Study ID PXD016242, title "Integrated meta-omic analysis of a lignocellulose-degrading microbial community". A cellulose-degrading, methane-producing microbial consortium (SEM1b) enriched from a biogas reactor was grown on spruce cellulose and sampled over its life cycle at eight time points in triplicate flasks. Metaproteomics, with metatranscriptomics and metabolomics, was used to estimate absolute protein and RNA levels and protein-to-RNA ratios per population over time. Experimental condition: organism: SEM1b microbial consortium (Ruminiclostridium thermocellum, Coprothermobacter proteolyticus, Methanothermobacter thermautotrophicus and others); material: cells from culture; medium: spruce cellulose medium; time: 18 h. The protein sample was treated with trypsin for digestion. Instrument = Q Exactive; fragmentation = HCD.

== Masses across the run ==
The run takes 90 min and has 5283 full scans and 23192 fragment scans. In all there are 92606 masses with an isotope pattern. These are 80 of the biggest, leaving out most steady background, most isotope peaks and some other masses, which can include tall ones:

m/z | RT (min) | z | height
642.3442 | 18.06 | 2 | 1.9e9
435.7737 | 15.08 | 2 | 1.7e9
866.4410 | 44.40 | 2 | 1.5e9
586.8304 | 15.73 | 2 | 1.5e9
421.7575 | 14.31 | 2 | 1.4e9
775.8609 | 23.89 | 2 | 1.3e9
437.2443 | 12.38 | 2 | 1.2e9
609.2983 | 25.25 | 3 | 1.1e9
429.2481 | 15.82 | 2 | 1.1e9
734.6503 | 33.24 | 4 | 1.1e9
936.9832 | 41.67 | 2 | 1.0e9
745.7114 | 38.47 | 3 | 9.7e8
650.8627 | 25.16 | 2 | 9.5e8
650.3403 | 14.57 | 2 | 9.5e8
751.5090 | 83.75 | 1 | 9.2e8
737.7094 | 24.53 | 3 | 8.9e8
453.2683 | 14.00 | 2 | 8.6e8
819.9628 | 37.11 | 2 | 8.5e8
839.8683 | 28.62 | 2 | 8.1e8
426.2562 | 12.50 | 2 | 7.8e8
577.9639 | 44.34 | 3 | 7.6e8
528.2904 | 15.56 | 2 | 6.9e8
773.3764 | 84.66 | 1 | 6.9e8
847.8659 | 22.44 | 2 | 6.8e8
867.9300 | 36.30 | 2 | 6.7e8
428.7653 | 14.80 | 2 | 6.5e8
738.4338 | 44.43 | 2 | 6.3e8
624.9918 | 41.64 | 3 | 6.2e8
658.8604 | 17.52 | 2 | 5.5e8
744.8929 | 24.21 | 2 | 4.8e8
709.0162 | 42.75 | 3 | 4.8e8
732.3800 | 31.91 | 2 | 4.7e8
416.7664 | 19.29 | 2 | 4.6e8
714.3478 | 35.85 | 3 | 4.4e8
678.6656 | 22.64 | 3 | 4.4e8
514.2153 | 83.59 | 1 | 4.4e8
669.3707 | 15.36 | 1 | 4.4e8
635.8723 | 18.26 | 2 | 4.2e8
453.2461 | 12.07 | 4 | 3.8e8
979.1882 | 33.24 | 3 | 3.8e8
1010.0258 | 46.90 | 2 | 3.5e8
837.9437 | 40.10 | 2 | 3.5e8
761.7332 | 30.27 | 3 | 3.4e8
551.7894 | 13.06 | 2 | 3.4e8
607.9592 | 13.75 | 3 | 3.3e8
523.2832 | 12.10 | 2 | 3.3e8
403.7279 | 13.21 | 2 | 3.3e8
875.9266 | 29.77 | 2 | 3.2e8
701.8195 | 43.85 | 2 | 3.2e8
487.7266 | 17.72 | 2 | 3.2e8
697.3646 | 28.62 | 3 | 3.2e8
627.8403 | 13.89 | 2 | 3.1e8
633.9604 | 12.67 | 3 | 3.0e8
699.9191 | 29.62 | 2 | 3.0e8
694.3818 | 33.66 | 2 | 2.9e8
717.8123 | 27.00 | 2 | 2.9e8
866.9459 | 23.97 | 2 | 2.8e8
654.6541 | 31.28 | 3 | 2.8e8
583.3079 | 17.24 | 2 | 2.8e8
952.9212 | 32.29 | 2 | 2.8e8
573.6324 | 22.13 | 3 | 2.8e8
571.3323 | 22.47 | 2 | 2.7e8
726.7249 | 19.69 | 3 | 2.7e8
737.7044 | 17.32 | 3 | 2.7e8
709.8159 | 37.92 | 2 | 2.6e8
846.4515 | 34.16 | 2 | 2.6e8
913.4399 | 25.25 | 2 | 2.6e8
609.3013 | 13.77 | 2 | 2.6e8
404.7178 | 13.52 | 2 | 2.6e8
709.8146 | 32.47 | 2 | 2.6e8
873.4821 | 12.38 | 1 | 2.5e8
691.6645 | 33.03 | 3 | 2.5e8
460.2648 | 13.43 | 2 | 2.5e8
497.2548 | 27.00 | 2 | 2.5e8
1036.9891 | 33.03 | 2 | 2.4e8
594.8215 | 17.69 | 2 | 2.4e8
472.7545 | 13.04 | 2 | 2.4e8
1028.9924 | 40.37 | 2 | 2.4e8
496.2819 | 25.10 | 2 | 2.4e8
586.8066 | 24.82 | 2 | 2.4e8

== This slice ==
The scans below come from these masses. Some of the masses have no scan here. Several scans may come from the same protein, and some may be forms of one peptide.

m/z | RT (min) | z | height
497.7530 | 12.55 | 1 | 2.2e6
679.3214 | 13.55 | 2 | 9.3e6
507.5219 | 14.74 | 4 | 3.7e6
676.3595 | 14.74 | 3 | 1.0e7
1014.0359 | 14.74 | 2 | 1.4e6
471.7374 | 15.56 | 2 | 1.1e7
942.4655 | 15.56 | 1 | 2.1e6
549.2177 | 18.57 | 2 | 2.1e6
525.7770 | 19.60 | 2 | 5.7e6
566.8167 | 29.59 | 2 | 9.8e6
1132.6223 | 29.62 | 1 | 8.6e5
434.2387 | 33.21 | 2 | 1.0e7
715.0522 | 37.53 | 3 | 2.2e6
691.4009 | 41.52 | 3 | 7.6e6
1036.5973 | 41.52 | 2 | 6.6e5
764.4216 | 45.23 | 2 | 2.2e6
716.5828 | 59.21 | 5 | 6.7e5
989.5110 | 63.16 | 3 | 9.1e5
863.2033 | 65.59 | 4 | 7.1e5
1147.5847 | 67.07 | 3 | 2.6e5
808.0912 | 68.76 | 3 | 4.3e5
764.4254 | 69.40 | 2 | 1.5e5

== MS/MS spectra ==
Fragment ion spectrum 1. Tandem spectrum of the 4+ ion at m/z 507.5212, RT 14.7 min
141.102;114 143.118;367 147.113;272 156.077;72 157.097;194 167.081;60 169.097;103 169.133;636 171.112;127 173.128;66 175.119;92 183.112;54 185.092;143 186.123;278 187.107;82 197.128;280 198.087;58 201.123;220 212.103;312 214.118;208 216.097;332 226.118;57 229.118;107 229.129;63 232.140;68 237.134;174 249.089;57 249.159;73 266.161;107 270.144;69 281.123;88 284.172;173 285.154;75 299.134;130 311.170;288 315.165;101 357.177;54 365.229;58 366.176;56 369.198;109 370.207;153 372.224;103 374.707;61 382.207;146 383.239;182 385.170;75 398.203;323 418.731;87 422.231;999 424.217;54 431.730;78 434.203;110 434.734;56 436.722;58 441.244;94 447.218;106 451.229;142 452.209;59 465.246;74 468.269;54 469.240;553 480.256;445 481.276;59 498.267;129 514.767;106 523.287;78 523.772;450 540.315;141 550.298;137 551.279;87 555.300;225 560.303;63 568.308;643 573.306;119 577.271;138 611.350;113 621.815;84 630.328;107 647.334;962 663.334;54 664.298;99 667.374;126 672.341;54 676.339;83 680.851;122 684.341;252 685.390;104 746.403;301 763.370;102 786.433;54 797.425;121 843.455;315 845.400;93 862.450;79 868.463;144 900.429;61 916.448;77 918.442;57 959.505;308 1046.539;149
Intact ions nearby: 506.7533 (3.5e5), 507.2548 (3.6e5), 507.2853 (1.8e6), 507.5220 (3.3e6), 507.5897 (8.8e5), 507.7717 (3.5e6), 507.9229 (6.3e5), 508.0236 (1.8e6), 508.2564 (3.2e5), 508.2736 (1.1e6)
Peak assignments:
| m/z | ion |
|---|---|
| 147.113 | y1 |
| 157.097 | a2 |
| 167.081 | b2-18 |
| 185.092 | b2 |
| 266.161 | y2-18 |
| 281.123 | b3-18 |
| 284.172 | y2 |
| 285.154 | NVA internal |
| 299.134 | b3 |
| 311.170 | PNV internal |
| 315.165 | VTN internal |
| 365.229 | y3-18 |
| 366.176 | HLD internal |
| 370.207 | a4 |
| 374.707 | y6^2 |
| 382.207 | PNVA internal |
| 383.239 | y3 |
| 398.203 | b4 |
| 431.730 | y7^2 |
| 441.244 | a5 |
| 451.229 | b5-18 |
| 452.209 | b5-17 |
| 465.246 | HLDV internal |
| 469.240 | b5 |
| 480.256 | y8^2 |
| 481.276 | PNVAV internal |
| 498.267 | y4 |
| 514.767 | y9-18^2 |
| 523.772 | y9^2 |
| 540.315 | a6 |
| 550.298 | b6-18 |
| 551.279 | b6-17 |
| 568.308 | b6 |
| 573.306 | y10^2 |
| 577.271 | PNHLD internal |
| 611.350 | y5 |
| 621.815 | y11-17^2 |
| 630.328 | y11^2 |
| 667.374 | b7 |
| 672.341 | y12-17^2 |
| 676.339 | PNHLDV internal |
| 680.851 | y12^2 |
| 862.450 | y7 |
| 959.505 | y8 |
| 1046.539 | y9 |
Possible peptides:
1) SPNVAVVTNVSPNHLDVHK, probability 0.99
Protein: UDP-N-acetylmuramoylalanine--D-glutamate ligase (murD, A3DE94, Acetivibrio thermocellus)

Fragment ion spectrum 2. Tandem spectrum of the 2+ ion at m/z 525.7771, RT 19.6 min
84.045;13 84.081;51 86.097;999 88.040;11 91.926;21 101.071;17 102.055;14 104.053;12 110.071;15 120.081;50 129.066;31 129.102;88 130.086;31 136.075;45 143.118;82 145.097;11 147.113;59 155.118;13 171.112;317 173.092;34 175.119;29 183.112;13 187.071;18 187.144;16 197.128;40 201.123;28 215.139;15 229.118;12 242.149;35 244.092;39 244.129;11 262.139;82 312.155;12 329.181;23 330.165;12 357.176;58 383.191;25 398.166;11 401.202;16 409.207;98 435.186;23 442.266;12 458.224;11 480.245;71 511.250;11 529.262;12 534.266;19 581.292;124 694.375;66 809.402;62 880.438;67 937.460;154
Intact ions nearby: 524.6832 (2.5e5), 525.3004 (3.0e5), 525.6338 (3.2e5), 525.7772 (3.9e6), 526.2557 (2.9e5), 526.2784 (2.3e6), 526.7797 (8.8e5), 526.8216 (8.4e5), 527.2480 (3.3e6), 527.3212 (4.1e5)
Peak assignments:
| m/z | ion |
|---|---|
| 84.081 | immonium K-17 |
| 86.097 | immonium L/I |
| 88.040 | immonium D |
| 101.071 | GA-28 internal |
| 120.081 | immonium F |
| 129.066 | GA internal |
| 129.102 | y1-18 |
| 130.086 | y1-17 |
| 143.118 | a2 |
| 145.097 | TA-28 internal |
| 147.113 | y1 |
| 171.112 | b2 |
| 173.092 | TA internal |
| 187.071 | AD internal |
| 187.144 | IT-28 internal |
| 197.128 | IT-18 internal |
| 201.123 | DI-28 internal |
| 215.139 | IT internal |
| 229.118 | DI internal |
| 242.149 | b3 |
| 244.092 | GAD internal |
| 244.129 | y2-18 |
| 262.139 | y2 |
| 312.155 | DIT-18 internal |
| 329.181 | a4 |
| 330.165 | DIT internal |
| 357.176 | b4 |
| 401.202 | ADIT internal |
| 409.207 | y3 |
| 435.186 | TAFD internal |
| 480.245 | y4 |
| 581.292 | y5 |
| 694.375 | y6 |
| 809.402 | y7 |
| 880.438 | y8 |
| 937.460 | y9 |
Possible peptides:
1) LGADITAFDK, probability 0.99
Protein: UDP-N-acetylmuramoylalanine--D-glutamate ligase (murD, A3DE94, Acetivibrio thermocellus)

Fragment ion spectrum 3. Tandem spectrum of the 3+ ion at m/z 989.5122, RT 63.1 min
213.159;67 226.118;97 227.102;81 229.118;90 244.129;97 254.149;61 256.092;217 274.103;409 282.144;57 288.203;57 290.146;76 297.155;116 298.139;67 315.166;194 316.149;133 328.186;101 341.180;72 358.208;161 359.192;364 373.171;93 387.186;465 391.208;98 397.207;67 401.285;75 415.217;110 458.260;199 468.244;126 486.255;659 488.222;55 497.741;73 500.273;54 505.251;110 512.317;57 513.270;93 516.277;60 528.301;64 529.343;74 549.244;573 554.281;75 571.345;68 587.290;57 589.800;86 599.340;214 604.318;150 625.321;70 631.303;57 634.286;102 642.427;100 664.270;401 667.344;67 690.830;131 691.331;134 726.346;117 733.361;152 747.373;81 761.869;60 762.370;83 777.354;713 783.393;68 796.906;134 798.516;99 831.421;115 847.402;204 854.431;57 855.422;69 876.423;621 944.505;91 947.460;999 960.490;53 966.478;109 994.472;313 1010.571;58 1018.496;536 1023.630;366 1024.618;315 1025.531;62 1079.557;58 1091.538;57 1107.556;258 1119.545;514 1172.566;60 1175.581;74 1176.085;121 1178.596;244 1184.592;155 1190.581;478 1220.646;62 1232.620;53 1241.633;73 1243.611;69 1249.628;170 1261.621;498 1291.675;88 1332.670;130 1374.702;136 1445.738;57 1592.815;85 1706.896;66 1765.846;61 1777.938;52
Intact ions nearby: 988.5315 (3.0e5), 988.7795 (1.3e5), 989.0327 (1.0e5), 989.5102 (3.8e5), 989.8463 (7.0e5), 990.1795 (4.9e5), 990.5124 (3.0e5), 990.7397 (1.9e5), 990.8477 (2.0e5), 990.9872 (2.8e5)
Peak assignments:
| m/z | ion |
|---|---|
| 213.159 | IV internal |
| 226.118 | AAT-18 internal |
| 229.118 | DI internal |
| 244.129 | AAT internal |
| 254.149 | PGV internal |
| 256.092 | b3-18 |
| 274.103 | b3 |
| 290.146 | y2 |
| 298.139 | SDI-18 internal |
| 315.166 | AATA internal |
| 316.149 | SDI internal |
| 328.186 | DIV internal |
| 359.192 | a4 |
| 387.186 | b4 |
| 391.208 | PGVH internal |
| 415.217 | SDIV internal |
| 458.260 | a5 |
| 468.244 | b5-18 |
| 486.255 | b5 |
| 505.251 | PGVHN internal |
| 549.244 | y4 |
| 571.345 | a6 |
| 599.340 | b6 |
| 604.318 | PGVHNV internal |
| 664.270 | y5 |
| 777.354 | y6 |
| 796.906 | b15^2 |
| 876.423 | y7 |
| 947.460 | y8 |
| 1018.496 | y9 |
| 1107.556 | y20^2 |
| 1119.545 | y10 |
| 1172.566 | y11-18 |
| 1175.581 | y22-18^2 |
| 1176.085 | y22-17^2 |
| 1184.592 | y22^2 |
| 1190.581 | y11 |
| 1232.620 | y23-17^2 |
| 1243.611 | y12-18 |
| 1261.621 | y12 |
| 1374.702 | y13 |
| 1445.738 | b14 |
| 1592.815 | b15 |
Possible peptides:
1) ASDIVIPGVHNVENFLAATAAVIDC(cam)VDR, probability 0.90
Protein: UDP-N-acetylmuramoylalanine--D-glutamate ligase (murD, A3DE94, Acetivibrio thermocellus)

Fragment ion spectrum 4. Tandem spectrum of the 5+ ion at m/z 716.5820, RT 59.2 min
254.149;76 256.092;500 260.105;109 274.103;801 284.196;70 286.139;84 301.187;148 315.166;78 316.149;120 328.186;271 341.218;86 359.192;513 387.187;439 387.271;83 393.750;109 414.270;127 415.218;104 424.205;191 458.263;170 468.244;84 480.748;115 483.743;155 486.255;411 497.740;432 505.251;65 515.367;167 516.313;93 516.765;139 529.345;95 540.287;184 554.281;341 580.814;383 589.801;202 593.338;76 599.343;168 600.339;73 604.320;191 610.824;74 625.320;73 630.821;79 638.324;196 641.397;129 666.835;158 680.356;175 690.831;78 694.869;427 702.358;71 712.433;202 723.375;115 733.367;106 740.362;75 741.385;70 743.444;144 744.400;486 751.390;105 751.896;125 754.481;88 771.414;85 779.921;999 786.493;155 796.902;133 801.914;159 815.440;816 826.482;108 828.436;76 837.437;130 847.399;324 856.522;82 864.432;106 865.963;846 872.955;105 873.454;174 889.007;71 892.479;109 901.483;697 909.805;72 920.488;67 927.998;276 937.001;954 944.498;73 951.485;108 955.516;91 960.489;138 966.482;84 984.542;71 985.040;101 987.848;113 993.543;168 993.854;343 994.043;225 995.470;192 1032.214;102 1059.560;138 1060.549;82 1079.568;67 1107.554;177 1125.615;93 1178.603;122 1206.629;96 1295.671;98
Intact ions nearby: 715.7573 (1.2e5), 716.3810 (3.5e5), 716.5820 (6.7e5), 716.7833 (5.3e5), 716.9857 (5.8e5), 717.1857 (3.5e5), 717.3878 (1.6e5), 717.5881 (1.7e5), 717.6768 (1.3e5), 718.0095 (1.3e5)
Peak assignments:
| m/z | ion |
|---|---|
| 254.149 | PGV internal |
| 256.092 | b3-18 |
| 260.105 | C(cam)V internal |
| 274.103 | b3 |
| 284.196 | AVI internal |
| 315.166 | AATA internal |
| 316.149 | SDI internal |
| 328.186 | DIV internal |
| 359.192 | a4 |
| 387.187 | b4 |
| 393.750 | y6^2 |
| 415.218 | SDIV internal |
| 458.263 | a5 |
| 468.244 | b5-18 |
| 486.255 | b5 |
| 505.251 | PGVHN internal |
| 515.367 | y4 |
| 580.814 | y9^2 |
| 599.343 | b6 |
| 604.320 | PGVHNV internal |
| 638.324 | y10^2 |
| 694.869 | y11^2 |
| 723.375 | b14^2 |
| 744.400 | y12^2 |
| 771.414 | y13-17^2 |
| 779.921 | y13^2 |
| 786.493 | y6 |
| 796.902 | b15^2 |
| 815.440 | y14^2 |
| 865.963 | y15^2 |
| 892.479 | y16-18^2 |
| 901.483 | y16^2 |
| 927.998 | y17-18^2 |
| 937.001 | y17^2 |
| 984.542 | y18-18^2 |
| 985.040 | y18-18^2 13C |
| 993.543 | y18^2 |
| 993.854 | y27^3 |
| 994.043 | y18^2 13C |
Possible peptides:
1) ASDIVIPGVHNVENFLAATAAVIDC(cam)VDRDVIRK isolated at M+1, probability 0.95
Protein: UDP-N-acetylmuramoylalanine--D-glutamate ligase (murD, A3DE94, Acetivibrio thermocellus)

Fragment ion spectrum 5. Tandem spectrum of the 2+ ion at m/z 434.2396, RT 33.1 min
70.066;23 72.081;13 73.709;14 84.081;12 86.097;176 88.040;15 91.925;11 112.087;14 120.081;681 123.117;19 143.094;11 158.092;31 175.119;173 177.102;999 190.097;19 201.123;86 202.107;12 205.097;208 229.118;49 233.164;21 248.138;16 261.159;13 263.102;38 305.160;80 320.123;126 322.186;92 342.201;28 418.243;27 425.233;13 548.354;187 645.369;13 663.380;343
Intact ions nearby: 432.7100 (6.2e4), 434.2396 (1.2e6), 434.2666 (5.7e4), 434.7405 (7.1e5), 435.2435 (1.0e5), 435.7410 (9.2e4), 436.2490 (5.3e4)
Peak assignments:
| m/z | ion |
|---|---|
| 86.097 | immonium L/I |
| 88.040 | immonium D |
| 112.087 | immonium R-17 |
| 120.081 | immonium F |
| 158.092 | y1-17 |
| 175.119 | y1 |
| 177.102 | a2 |
| 201.123 | DI-28 internal |
| 205.097 | b2 |
| 229.118 | DI internal |
| 233.164 | LF-28 internal |
| 261.159 | LF internal |
| 263.102 | FD internal |
| 305.160 | y2-17 |
| 320.123 | b3 |
| 322.186 | y2 |
| 342.201 | DIL internal |
| 418.243 | y3-17 |
| 425.233 | precursor-18^2 |
| 548.354 | y4 |
| 645.369 | y5-18 |
| 663.380 | y5 |
Possible peptides:
1) GFDILFR, probability 0.45
2) GFDIIFR, probability 0.10
The sequence fits with Ile and with Leu.
Protein: UDP-N-acetylmuramoylalanine--D-glutamate ligase (murD, A3DE94, Acetivibrio thermocellus), if the peptide is right

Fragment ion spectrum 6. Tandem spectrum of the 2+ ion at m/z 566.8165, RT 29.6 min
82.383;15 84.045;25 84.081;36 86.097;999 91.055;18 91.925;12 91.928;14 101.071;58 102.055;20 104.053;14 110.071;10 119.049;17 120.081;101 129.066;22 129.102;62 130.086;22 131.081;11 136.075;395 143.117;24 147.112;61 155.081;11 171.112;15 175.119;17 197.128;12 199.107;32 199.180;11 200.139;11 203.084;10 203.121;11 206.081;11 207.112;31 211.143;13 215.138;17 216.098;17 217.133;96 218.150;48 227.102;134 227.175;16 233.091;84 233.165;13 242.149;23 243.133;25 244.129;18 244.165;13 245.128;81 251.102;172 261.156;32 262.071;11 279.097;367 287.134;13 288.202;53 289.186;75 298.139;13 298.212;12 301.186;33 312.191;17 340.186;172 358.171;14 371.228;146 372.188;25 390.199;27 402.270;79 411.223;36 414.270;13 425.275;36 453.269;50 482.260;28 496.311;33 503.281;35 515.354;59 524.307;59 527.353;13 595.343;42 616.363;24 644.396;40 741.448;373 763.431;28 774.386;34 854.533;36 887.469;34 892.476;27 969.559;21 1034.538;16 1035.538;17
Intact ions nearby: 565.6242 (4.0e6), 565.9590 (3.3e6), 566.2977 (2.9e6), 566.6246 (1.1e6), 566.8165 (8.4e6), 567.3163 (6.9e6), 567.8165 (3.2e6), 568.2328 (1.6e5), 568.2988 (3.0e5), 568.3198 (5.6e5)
Peak assignments:
| m/z | ion |
|---|---|
| 84.045 | immonium E-18 |
| 84.081 | immonium K-17 |
| 86.097 | immonium L/I |
| 102.055 | immonium E |
| 129.102 | y1-18 |
| 130.086 | y1-17 |
| 136.075 | immonium Y |
| 147.112 | y1 |
| 199.107 | PE-28 internal |
| 199.180 | IL-28 internal |
| 200.139 | y2-18 |
| 211.143 | IP internal |
| 215.138 | EI-28 internal |
| 218.150 | y2 |
| 227.102 | PE internal |
| 227.175 | IL internal |
| 243.133 | EI internal |
| 251.102 | a2 |
| 279.097 | b2 |
| 289.186 | y3 |
| 298.212 | ILA internal |
| 340.186 | IPE internal |
| 371.228 | y7^2 |
| 402.270 | y4 |
| 453.269 | IPEI internal |
| 515.354 | y5 |
| 524.307 | PEILA internal |
| 595.343 | PEILAA internal |
| 644.396 | y6 |
| 741.448 | y7 |
| 854.533 | y8 |
| 969.559 | y9 |
Possible peptides:
1) YDIPEILAAK, probability 0.99
Protein: UDP-N-acetylmuramoylalanine--D-glutamate ligase (murD, A3DE94, Acetivibrio thermocellus)
Probably co-isolated: ASQAMVAGASFM(ox)LLGPK, charge 3, m/z 565.62; its peaks: y2 244.165, b3 287.134, y3 301.186, b4 358.171, y4 414.270, y5 527.353

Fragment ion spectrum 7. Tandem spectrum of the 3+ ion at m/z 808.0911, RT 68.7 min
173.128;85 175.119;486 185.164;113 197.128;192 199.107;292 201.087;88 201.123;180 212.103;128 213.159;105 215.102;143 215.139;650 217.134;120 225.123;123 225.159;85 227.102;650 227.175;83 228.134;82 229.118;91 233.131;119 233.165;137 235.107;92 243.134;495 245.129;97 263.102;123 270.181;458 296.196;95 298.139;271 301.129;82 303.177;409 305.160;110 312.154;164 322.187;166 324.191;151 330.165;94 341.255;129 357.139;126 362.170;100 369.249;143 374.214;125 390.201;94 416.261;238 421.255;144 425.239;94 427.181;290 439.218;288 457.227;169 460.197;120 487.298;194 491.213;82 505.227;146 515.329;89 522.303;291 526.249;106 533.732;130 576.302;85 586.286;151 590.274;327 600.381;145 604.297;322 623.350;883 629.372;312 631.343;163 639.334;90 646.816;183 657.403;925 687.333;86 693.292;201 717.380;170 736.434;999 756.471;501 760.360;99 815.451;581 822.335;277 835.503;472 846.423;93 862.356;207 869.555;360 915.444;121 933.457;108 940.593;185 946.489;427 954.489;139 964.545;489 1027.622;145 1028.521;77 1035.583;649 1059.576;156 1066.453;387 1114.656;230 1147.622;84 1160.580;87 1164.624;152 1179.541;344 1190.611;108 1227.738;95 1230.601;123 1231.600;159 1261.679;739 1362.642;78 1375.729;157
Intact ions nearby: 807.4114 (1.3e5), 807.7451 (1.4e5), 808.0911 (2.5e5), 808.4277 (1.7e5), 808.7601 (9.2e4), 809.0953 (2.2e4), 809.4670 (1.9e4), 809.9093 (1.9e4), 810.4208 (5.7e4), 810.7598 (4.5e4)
Peak assignments: nothing assigned
Possible peptides: none found

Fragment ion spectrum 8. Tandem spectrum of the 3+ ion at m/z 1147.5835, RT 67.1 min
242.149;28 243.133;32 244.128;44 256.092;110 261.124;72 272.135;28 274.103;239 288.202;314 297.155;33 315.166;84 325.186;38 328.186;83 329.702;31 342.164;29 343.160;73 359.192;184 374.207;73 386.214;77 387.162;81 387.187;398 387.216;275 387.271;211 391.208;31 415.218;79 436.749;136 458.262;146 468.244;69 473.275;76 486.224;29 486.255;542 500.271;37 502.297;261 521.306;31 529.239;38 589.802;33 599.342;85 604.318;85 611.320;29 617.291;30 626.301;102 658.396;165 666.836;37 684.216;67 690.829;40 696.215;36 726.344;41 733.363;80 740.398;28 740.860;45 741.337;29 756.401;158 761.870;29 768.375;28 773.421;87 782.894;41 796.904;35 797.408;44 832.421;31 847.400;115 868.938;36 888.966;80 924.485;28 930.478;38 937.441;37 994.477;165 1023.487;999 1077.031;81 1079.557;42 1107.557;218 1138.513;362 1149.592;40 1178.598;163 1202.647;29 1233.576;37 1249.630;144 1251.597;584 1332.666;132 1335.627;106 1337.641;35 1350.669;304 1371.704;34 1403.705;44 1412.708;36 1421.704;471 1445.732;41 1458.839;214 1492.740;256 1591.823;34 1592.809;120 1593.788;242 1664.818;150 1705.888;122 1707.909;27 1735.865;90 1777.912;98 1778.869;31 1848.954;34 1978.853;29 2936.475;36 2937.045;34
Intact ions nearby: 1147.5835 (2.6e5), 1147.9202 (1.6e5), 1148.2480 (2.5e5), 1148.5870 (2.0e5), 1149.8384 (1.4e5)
Compared with scan 3, the neutral mass is about 474.21 Da heavier. Recurring here: scan 3's b3, b4, b5, b6, b14, b15 and b15^2. Shifted by that mass: that scan's y8 to 1421.704 (y12 here), y9 to 1492.740 (y13 here), y10 to 1593.788 (y14 here), y11 to 1664.818 (y15 here), y12 to 1735.865 (y16 here).
Peak assignments:
| m/z | ion |
|---|---|
| 242.149 | AAV internal |
| 244.128 | AAT internal |
| 256.092 | b3-18 |
| 272.135 | DR internal |
| 274.103 | b3 |
| 288.202 | y2 |
| 315.166 | AATA internal |
| 328.186 | DIV internal |
| 329.702 | y5^2 |
| 343.160 | NVE internal |
| 359.192 | a4 |
| 387.162 | DRD internal |
| 387.187 | b4 |
| 387.216 | y6^2 |
| 387.271 | y3 |
| 391.208 | PGVH internal |
| 415.218 | SDIV internal |
| 436.749 | y7^2 |
| 458.262 | a5 |
| 468.244 | b5-18 |
| 486.255 | b5 |
| 502.297 | y4 |
| 599.342 | b6 |
| 604.318 | PGVHNV internal |
| 617.291 | y10-18^2 |
| 626.301 | y10^2 |
| 658.396 | y5 |
| 666.836 | y11-18^2 |
| 756.401 | y6-17 |
| 773.421 | y6 |
| 796.904 | b15^2 |
| 797.408 | b15^2 13C |
| 888.966 | b17^2 |
| 924.485 | b18^2 |
| 1023.487 | y8 |
| 1138.513 | y9 |
| 1202.647 | b12 |
| 1233.576 | y10-18 |
| 1251.597 | y10 |
| 1332.666 | y11-18 |
| 1350.669 | y11 |
| 1412.708 | y26-18^2 |
| 1421.704 | y12 |
| 1445.732 | b14 |
| 1492.740 | y13 |
| 1592.809 | b15 |
| 1593.788 | y14 |
| 1664.818 | y15 |
| 1705.888 | b16 |
| 1735.865 | y16 |
| 1848.954 | y17 |
Possible peptides:
1) ASDIVIPGVHNVENFLAATAAVIDC(triox)VDRDVIR, probability 0.90
Protein: UDP-N-acetylmuramoylalanine--D-glutamate ligase (murD, A3DE94, Acetivibrio thermocellus)

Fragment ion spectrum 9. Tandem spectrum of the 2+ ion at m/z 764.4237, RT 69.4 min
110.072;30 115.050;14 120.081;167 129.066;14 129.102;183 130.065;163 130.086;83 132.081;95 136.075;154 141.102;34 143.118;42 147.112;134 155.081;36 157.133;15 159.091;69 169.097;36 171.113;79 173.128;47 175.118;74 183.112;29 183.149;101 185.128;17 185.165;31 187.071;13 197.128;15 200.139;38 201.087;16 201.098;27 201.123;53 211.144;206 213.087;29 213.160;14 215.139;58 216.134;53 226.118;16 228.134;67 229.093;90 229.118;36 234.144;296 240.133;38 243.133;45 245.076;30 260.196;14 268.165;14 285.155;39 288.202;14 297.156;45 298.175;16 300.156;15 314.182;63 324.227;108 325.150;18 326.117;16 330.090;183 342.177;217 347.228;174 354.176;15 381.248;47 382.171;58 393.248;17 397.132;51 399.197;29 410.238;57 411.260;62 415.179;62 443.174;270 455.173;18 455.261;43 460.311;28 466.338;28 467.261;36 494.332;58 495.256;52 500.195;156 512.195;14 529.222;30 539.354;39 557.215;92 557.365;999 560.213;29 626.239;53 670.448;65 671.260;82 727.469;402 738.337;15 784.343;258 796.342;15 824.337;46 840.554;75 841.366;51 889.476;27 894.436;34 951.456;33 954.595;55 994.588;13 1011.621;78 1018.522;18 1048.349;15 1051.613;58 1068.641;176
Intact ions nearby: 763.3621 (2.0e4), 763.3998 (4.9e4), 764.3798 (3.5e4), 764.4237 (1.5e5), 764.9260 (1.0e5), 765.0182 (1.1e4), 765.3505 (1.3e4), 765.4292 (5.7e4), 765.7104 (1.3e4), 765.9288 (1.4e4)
Peak assignments:
| m/z | ion |
|---|---|
| 115.050 | GG internal |
| 129.102 | y1-18 |
| 130.086 | y1-17 |
| 143.118 | LG-28 internal |
| 147.112 | y1 |
| 159.091 | immonium W |
| 171.113 | LG internal |
| 173.128 | LS-28 internal |
| 183.112 | LS-18 internal |
| 183.149 | IP-28 internal |
| 200.139 | NI-28 internal |
| 201.123 | LS internal |
| 211.144 | IP internal |
| 216.134 | y2-18 |
| 228.134 | NI internal |
| 229.093 | GGN internal |
| 234.144 | y2 |
| 268.165 | GIP internal |
| 285.155 | GNI internal |
| 324.227 | IPL internal |
| 342.177 | LGGN internal |
| 347.228 | y3 |
| 381.248 | IGIP internal |
| 411.260 | PLLS internal |
| 460.311 | y4 |
| 539.354 | y5-18 |
| 557.365 | y5 |
| 670.448 | y6 |
| 671.260 | b6-17 |
| 727.469 | y7 |
| 784.343 | b7-17 |
| 840.554 | y8 |
| 841.366 | b8-17 |
| 954.595 | y9 |
| 994.588 | y10-17 |
| 1011.621 | y10 |
| 1051.613 | y11-17 |
| 1068.641 | y11 |
Possible peptides:
1) C(cam)WLGGNIGIPLLSK, probability 0.99
Protein: UDP-N-acetylmuramoylalanine--D-glutamate ligase (murD, A3DE94, Acetivibrio thermocellus)

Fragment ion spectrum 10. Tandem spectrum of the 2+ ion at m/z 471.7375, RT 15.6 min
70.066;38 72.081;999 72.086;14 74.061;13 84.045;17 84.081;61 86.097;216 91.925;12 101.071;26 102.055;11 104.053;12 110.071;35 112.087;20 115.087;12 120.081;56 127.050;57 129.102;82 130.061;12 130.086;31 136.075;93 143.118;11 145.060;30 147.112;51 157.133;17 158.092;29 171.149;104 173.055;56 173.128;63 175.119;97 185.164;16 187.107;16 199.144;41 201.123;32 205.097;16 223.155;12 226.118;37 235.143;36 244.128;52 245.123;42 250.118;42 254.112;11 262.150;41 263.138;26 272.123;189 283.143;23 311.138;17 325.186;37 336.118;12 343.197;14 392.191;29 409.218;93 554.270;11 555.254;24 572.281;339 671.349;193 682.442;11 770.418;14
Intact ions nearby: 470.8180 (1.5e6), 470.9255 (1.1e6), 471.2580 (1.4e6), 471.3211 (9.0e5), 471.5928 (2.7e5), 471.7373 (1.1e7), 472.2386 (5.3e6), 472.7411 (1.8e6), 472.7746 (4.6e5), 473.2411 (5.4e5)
Peak assignments:
| m/z | ion |
|---|---|
| 72.081 | immonium V |
| 112.087 | immonium R-17 |
| 120.081 | immonium F |
| 136.075 | immonium Y |
| 145.060 | a2 |
| 158.092 | y1-17 |
| 171.149 | VV-28 internal |
| 173.055 | b2 |
| 175.119 | y1 |
| 199.144 | VV internal |
| 235.143 | VY-28 internal |
| 244.128 | a3 |
| 245.123 | y2-17 |
| 254.112 | b3-18 |
| 262.150 | y2 |
| 263.138 | VY internal |
| 272.123 | b3 |
| 283.143 | YF-28 internal |
| 311.138 | YF internal |
| 392.191 | y3-17 |
| 409.218 | y3 |
| 554.270 | y4-18 |
| 555.254 | y4-17 |
| 572.281 | y4 |
| 671.349 | y5 |
| 770.418 | y6 |
Possible peptides:
1) GDVVYFSR, probability 0.99
Protein: UDP-N-acetylmuramoylalanine--D-glutamate ligase (murD, A3DE94, Acetivibrio thermocellus)

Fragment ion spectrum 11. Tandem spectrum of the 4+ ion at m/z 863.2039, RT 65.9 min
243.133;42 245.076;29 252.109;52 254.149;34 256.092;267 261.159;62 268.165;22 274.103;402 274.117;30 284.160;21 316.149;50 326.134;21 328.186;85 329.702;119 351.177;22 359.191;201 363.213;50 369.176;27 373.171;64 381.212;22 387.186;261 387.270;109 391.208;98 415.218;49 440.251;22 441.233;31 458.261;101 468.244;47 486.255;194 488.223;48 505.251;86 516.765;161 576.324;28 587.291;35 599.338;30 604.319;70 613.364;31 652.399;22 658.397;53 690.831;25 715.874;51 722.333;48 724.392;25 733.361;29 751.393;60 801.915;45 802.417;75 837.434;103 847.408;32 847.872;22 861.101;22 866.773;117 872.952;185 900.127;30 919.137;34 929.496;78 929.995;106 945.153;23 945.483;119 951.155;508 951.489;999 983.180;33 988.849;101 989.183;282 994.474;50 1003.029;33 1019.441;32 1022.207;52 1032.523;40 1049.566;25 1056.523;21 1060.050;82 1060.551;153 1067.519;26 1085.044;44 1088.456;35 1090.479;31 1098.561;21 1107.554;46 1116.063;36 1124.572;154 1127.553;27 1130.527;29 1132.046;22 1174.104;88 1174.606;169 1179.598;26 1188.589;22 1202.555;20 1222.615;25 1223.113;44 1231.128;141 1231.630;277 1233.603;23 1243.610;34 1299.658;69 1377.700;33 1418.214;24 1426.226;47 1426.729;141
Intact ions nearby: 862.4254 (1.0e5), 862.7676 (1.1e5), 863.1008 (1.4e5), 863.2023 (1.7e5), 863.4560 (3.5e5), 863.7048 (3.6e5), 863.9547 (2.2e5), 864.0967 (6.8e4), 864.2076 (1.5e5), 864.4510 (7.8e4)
Against scan 8, the neutral mass is about 9.06 Da heavier. The peaks in common include scan 8's b3, b4, b5, b6, y3, y5 and y5^2. Moved by the same mass: scan 8's y8 to 1032.523.
Peak assignments:
| m/z | ion |
|---|---|
| 252.109 | HN internal |
| 254.149 | PGV internal |
| 256.092 | b3-18 |
| 261.159 | FL internal |
| 268.165 | IPG internal |
| 274.103 | b3 |
| 316.149 | SDI internal |
| 328.186 | DIV internal |
| 329.702 | y5^2 |
| 351.177 | VHN internal |
| 359.191 | a4 |
| 369.176 | b4-18 |
| 387.186 | b4 |
| 387.270 | y3 |
| 391.208 | PGVH internal |
| 415.218 | SDIV internal |
| 458.261 | a5 |
| 468.244 | b5-18 |
| 486.255 | b5 |
| 505.251 | PGVHN internal |
| 516.765 | y8^2 |
| 599.338 | b6 |
| 604.319 | PGVHNV internal |
| 658.397 | y5 |
| 715.874 | y12^2 |
| 751.393 | y13^2 |
| 801.915 | y14^2 |
| 802.417 | y14^2 13C |
| 837.434 | y15^2 |
| 866.773 | y23^3 |
| 872.952 | y16^2 |
| 929.496 | y17^2 |
| 929.995 | y17^2 13C |
| 951.155 | y26^3 |
| 951.489 | y26^3 13C |
| 988.849 | y27^3 |
| 989.183 | y27^3 13C |
| 1003.029 | y18^2 |
| 1032.523 | y8 |
| 1060.050 | y19^2 |
| 1060.551 | y19^2 13C |
| 1116.063 | y20-17^2 |
| 1124.572 | y20^2 |
| 1130.527 | y9-17 |
| 1174.104 | y21^2 |
| 1174.606 | y21^2 13C |
| 1222.615 | y22-17^2 |
| 1223.113 | y22-17^2 13C |
| 1231.128 | y22^2 |
| 1231.630 | y22^2 13C |
| 1243.610 | y10-17 |
| 1299.658 | y23^2 |
| 1377.700 | y25^2 |
| 1426.226 | y26^2 |
| 1426.729 | y26^2 13C |
Possible peptides:
1) ASDIVIPGVHNVENFLAATAAVIDC(cam)VDRDVIR, probability 0.99
Protein: UDP-N-acetylmuramoylalanine--D-glutamate ligase (murD, A3DE94, Acetivibrio thermocellus)

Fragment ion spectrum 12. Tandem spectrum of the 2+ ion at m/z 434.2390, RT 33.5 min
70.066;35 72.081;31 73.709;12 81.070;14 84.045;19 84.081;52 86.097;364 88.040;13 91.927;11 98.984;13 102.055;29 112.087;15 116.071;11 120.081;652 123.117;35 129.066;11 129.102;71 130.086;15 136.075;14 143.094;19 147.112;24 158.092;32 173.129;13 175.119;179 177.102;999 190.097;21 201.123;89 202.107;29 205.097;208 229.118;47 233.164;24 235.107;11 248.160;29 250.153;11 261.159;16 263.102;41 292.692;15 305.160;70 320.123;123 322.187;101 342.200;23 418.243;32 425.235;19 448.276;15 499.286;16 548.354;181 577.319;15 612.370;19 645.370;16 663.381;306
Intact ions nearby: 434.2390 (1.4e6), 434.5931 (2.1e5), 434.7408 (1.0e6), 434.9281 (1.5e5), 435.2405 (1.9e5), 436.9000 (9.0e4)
Peak assignments:
| m/z | ion |
|---|---|
| 86.097 | immonium L/I |
| 88.040 | immonium D |
| 112.087 | immonium R-17 |
| 120.081 | immonium F |
| 158.092 | y1-17 |
| 175.119 | y1 |
| 177.102 | a2 |
| 201.123 | DI-28 internal |
| 205.097 | b2 |
| 229.118 | DI internal |
| 233.164 | LF-28 internal |
| 235.107 | FD-28 internal |
| 261.159 | LF internal |
| 263.102 | FD internal |
| 305.160 | y2-17 |
| 320.123 | b3 |
| 322.187 | y2 |
| 342.200 | DIL internal |
| 418.243 | y3-17 |
| 425.235 | precursor-18^2 |
| 548.354 | y4 |
| 645.370 | y5-18 |
| 663.381 | y5 |
Possible peptides:
1) GFDILFR, probability 0.40
2) GFDIIFR, probability 0.10
The sequence fits with Ile and with Leu.
Protein: UDP-N-acetylmuramoylalanine--D-glutamate ligase (murD, A3DE94, Acetivibrio thermocellus), if the peptide is right

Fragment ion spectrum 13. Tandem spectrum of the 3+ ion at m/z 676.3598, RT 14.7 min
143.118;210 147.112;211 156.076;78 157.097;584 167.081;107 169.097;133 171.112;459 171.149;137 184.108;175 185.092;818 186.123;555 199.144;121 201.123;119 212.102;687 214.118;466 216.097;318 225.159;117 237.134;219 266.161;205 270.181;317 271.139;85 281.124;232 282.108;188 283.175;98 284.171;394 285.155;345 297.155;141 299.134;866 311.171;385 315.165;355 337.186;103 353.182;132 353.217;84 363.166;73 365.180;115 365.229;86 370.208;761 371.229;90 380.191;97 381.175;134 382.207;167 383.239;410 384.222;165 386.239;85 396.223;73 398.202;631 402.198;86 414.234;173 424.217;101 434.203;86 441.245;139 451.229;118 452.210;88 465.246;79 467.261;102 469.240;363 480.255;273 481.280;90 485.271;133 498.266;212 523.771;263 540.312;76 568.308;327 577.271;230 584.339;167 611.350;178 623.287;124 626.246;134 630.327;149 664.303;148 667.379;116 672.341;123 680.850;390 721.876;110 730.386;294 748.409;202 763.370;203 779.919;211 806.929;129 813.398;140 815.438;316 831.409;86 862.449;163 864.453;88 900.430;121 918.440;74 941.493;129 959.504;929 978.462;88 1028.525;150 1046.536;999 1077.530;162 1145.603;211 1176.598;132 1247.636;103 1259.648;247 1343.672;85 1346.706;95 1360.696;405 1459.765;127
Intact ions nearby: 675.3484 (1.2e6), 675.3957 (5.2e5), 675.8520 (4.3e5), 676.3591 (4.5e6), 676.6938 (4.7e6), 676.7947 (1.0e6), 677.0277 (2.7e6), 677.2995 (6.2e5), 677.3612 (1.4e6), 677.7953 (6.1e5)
Same neutral mass as scan 1, at another charge and at about the same time. Shared peaks include that scan's y5, y7, y8, y8^2, y9, y9^2, y11^2 and y12^2.
Peak assignments:
| m/z | ion |
|---|---|
| 143.118 | VA-28 internal |
| 147.112 | y1 |
| 157.097 | a2 |
| 167.081 | b2-18 |
| 171.112 | VA internal |
| 171.149 | VV-28 internal |
| 184.108 | PN-28 internal |
| 185.092 | b2 |
| 186.123 | NV-28 internal |
| 199.144 | VV internal |
| 201.123 | VT internal |
| 212.102 | PN internal |
| 214.118 | NV internal |
| 216.097 | TN internal |
| 237.134 | VH internal |
| 266.161 | y2-18 |
| 270.181 | VAV internal |
| 271.139 | a3 |
| 281.124 | b3-18 |
| 282.108 | b3-17 |
| 284.171 | y2 |
| 285.155 | NVA internal |
| 297.155 | VTN-18 internal |
| 299.134 | b3 |
| 311.171 | PNV internal |
| 315.165 | VTN internal |
| 365.229 | y3-18 |
| 370.208 | a4 |
| 371.229 | AVVT internal |
| 380.191 | b4-18 |
| 381.175 | b4-17 |
| 382.207 | PNVA internal |
| 383.239 | y3 |
| 384.222 | NVAV internal |
| 398.202 | b4 |
| 402.198 | TNVS internal |
| 414.234 | VVTN internal |
| 441.245 | a5 |
| 451.229 | b5-18 |
| 452.210 | b5-17 |
| 465.246 | HLDV internal |
| 469.240 | b5 |
| 480.255 | y8^2 |
| 498.266 | y4 |
| 523.771 | y9^2 |
| 540.312 | a6 |
| 568.308 | b6 |
| 577.271 | PNHLD internal |
| 611.350 | y5 |
| 630.327 | y11^2 |
| 667.379 | b7 |
| 672.341 | y12-17^2 |
| 680.850 | y12^2 |
| 721.876 | y13-17^2 |
| 730.386 | y13^2 |
| 748.409 | y6 |
| 779.919 | y14^2 |
| 806.929 | y15-17^2 |
| 815.438 | y15^2 |
| 862.449 | y7 |
| 864.453 | b9-18 |
| 941.493 | y8-18 |
| 959.504 | y8 |
| 1028.525 | y9-18 |
| 1046.536 | y9 |
| 1145.603 | y10 |
| 1259.648 | y11 |
| 1343.672 | y12-17 |
| 1360.696 | y12 |
| 1459.765 | y13 |
Possible peptides:
1) SPNVAVVTNVSPNHLDVHK, probability 0.99
Protein: UDP-N-acetylmuramoylalanine--D-glutamate ligase (murD, A3DE94, Acetivibrio thermocellus)

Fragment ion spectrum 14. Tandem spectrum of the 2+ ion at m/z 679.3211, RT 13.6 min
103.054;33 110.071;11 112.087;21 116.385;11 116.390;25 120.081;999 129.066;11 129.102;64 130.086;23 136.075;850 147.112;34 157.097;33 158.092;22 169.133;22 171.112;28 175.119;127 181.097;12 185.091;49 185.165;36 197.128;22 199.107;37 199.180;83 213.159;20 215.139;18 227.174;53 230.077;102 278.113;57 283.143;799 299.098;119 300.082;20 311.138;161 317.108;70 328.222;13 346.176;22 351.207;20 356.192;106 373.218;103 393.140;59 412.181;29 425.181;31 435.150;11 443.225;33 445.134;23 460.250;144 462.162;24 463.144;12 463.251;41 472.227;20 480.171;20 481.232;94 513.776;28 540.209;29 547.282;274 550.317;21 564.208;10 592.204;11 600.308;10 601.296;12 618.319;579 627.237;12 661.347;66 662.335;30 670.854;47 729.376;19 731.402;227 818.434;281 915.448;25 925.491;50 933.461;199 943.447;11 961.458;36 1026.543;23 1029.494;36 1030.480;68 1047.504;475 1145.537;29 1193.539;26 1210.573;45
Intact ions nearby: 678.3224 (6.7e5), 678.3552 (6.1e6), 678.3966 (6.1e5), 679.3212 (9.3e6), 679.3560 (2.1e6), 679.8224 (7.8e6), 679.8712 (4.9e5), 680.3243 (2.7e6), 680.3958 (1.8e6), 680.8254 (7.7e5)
Peak assignments:
| m/z | ion |
|---|---|
| 112.087 | immonium R-17 |
| 120.081 | immonium F |
| 136.075 | immonium Y |
| 157.097 | SP-28 internal |
| 158.092 | y1-17 |
| 171.112 | PT-28 internal |
| 175.119 | y1 |
| 181.097 | PT-18 internal |
| 185.091 | SP internal |
| 199.107 | PT internal |
| 230.077 | ND internal |
| 278.113 | YN internal |
| 283.143 | a2 |
| 299.098 | NDS-18 internal |
| 311.138 | b2 |
| 317.108 | NDS internal |
| 356.192 | y3-17 |
| 373.218 | y3 |
| 393.140 | YND internal |
| 425.181 | b3 |
| 443.225 | y4-17 |
| 460.250 | y4 |
| 480.171 | YNDS internal |
| 540.209 | b4 |
| 547.282 | y5 |
| 600.308 | y6-18 |
| 601.296 | y6-17 |
| 618.319 | y6 |
| 627.237 | b5 |
| 731.402 | y7 |
| 818.434 | y8 |
| 915.448 | y9-18 |
| 933.461 | y9 |
| 1029.494 | y10-18 |
| 1030.480 | y10-17 |
| 1047.504 | y10 |
| 1193.539 | y11-17 |
| 1210.573 | y11 |
Possible peptides:
1) FYNDSIASSPTR, probability 0.99
Protein: UDP-N-acetylmuramoylalanine--D-glutamate ligase (murD, A3DE94, Acetivibrio thermocellus)

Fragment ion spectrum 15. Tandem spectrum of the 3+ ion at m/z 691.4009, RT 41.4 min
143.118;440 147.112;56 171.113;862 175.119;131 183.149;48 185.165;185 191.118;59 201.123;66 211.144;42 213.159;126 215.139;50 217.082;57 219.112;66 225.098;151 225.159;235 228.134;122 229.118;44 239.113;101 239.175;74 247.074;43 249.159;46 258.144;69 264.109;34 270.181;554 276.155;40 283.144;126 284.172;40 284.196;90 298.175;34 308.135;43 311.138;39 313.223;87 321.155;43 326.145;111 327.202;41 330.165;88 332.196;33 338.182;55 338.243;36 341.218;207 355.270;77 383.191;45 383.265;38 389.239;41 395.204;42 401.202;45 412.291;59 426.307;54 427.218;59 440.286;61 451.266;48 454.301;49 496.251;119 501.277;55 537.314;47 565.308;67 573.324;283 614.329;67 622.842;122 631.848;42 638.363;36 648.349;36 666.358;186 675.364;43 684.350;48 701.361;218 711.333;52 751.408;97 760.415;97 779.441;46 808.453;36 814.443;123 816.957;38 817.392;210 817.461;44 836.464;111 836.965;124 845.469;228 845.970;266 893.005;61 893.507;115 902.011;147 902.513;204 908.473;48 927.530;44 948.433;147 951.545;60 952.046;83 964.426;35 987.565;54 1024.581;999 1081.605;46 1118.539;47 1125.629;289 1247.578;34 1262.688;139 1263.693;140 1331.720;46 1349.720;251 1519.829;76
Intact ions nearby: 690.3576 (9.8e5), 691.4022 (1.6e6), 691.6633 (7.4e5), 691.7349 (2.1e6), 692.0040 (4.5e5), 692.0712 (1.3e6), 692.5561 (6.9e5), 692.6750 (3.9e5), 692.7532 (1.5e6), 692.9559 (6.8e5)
Peak assignments:
| m/z | ion |
|---|---|
| 143.118 | a2 |
| 171.113 | b2 |
| 175.119 | y1 |
| 183.149 | PL-28 internal |
| 185.165 | VL-28 internal |
| 201.123 | IS internal |
| 211.144 | PL internal |
| 213.159 | VL internal |
| 225.098 | SH internal |
| 228.134 | GIG internal |
| 239.113 | HT internal |
| 258.144 | GIS internal |
| 270.181 | b3 |
| 284.196 | AVL internal |
| 308.135 | SHT-18 internal |
| 321.155 | y2-17 |
| 326.145 | SHT internal |
| 338.182 | y2 |
| 341.218 | AVLG internal |
| 355.270 | a4 |
| 383.265 | b4 |
| 395.204 | GISH internal |
| 412.291 | a5 |
| 440.286 | b5 |
| 451.266 | y3 |
| 614.329 | y4 |
| 622.842 | y10-18^2 |
| 631.848 | y10^2 |
| 666.358 | y11-18^2 |
| 675.364 | y11^2 |
| 701.361 | y5 |
| 751.408 | y13-18^2 |
| 760.415 | y13^2 |
| 814.443 | y6 |
| 816.957 | y14^2 |
| 817.461 | y14^2 13C |
| 836.464 | y15-18^2 |
| 836.965 | y15-18^2 13C |
| 845.469 | y15^2 |
| 845.970 | y15^2 13C |
| 893.005 | y16-18^2 |
| 893.507 | y16-18^2 13C |
| 902.011 | y16^2 |
| 902.513 | y16^2 13C |
| 927.530 | y7 |
| 951.545 | y17^2 |
| 952.046 | y17^2 13C |
| 1024.581 | y8 |
| 1125.629 | y9 |
| 1262.688 | y10 |
| 1263.693 | y10 13C |
| 1331.720 | y11-18 |
| 1349.720 | y11 |
| 1519.829 | y13 |
Possible peptides:
1) VAVLGIGISHTPLISYLYR, probability 0.99
Protein: UDP-N-acetylmuramoylalanine--D-glutamate ligase (murD, A3DE94, Acetivibrio thermocellus)

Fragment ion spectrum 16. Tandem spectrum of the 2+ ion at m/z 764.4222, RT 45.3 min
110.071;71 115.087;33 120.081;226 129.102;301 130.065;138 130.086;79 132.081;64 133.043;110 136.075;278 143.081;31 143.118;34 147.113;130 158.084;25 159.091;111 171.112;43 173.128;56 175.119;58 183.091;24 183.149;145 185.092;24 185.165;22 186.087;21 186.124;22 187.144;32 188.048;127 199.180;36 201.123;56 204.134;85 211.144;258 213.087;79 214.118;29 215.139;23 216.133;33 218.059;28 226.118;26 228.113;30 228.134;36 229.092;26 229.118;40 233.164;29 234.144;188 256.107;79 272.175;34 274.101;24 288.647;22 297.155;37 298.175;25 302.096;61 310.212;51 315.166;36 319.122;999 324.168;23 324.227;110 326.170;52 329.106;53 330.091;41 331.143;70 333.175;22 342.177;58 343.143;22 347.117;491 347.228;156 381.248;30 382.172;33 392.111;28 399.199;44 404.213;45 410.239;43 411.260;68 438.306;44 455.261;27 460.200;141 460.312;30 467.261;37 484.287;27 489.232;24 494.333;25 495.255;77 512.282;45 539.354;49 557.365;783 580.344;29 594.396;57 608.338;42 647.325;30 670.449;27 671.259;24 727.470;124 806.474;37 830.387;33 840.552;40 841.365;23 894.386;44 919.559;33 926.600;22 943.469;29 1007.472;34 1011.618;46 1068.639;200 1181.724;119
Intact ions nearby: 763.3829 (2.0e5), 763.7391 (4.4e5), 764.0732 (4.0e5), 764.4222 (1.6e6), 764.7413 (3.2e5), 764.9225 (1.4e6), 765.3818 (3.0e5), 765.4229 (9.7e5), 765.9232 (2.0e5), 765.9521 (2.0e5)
Same precursor as scan 9, but 24 min earlier. Recurring here: that scan's y3, y4, y5, y6, y7, y8, y10 and y11.
Peak assignments:
| m/z | ion |
|---|---|
| 129.102 | y1-18 |
| 130.086 | y1-17 |
| 133.043 | a1 |
| 143.118 | LG-28 internal |
| 147.113 | y1 |
| 159.091 | immonium W |
| 171.112 | LG internal |
| 173.128 | LS-28 internal |
| 183.149 | IP-28 internal |
| 201.123 | LS internal |
| 211.144 | IP internal |
| 216.133 | y2-18 |
| 228.134 | NI internal |
| 229.092 | GGN internal |
| 234.144 | y2 |
| 319.122 | a2 |
| 324.227 | IPL internal |
| 329.106 | b2-18 |
| 342.177 | LGGN internal |
| 347.117 | b2 |
| 347.228 | y3 |
| 381.248 | IGIP internal |
| 411.260 | PLLS internal |
| 460.200 | b3 |
| 460.312 | y4 |
| 539.354 | y5-18 |
| 557.365 | y5 |
| 670.449 | y6 |
| 671.259 | b6-17 |
| 727.470 | y7 |
| 840.552 | y8 |
| 841.365 | b8-17 |
| 1011.618 | y10 |
| 1068.639 | y11 |
| 1181.724 | y12 |
Possible peptides:
1) C(cam)WLGGNIGIPLLSK, probability 0.99
Protein: UDP-N-acetylmuramoylalanine--D-glutamate ligase (murD, A3DE94, Acetivibrio thermocellus)

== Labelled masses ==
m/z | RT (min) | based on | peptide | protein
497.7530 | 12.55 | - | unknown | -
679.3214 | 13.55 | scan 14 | FYNDSIASSPTR | murD
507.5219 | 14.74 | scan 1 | SPNVAVVTNVSPNHLDVHK | murD
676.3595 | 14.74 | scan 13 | SPNVAVVTNVSPNHLDVHK | murD
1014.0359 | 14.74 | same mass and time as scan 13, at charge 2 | SPNVAVVTNVSPNHLDVHK | murD
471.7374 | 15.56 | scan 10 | GDVVYFSR | murD
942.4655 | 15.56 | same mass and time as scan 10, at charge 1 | GDVVYFSR | murD
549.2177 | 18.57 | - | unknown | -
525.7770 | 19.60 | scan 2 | LGADITAFDK | murD
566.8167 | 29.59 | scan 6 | YDIPEILAAK | murD
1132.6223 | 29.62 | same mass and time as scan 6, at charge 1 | YDIPEILAAK | murD
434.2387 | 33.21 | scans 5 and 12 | GFDILFR (only a guess) | murD, if the peptide is right
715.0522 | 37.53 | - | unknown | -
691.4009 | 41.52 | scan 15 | VAVLGIGISHTPLISYLYR | murD
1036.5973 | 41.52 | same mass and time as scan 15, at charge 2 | VAVLGIGISHTPLISYLYR | murD
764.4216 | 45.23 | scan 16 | C(cam)WLGGNIGIPLLSK | murD
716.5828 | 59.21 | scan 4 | ASDIVIPGVHNVENFLAATAAVIDC(cam)VDRDVIRK isolated at M+1 | murD
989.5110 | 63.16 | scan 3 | ASDIVIPGVHNVENFLAATAAVIDC(cam)VDR | murD
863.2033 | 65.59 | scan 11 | ASDIVIPGVHNVENFLAATAAVIDC(cam)VDRDVIR | murD
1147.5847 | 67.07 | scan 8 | ASDIVIPGVHNVENFLAATAAVIDC(triox)VDRDVIR | murD
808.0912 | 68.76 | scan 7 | unknown | -
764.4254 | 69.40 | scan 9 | C(cam)WLGGNIGIPLLSK | murD

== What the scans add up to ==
- Scans 1, 2, 3, 4, 6, 8, 9, 10, 11, 13, 14, 15 and 16: 10 peptides of UDP-N-acetylmuramoylalanine--D-glutamate ligase (murD, A3DE94, Acetivibrio thermocellus). These scans cover residues 17-45, 89-98, 146-159, 184-202, 242-249, 278-310 and 333-344 of its 466 residues. Scans 5 and 12 may belong here too.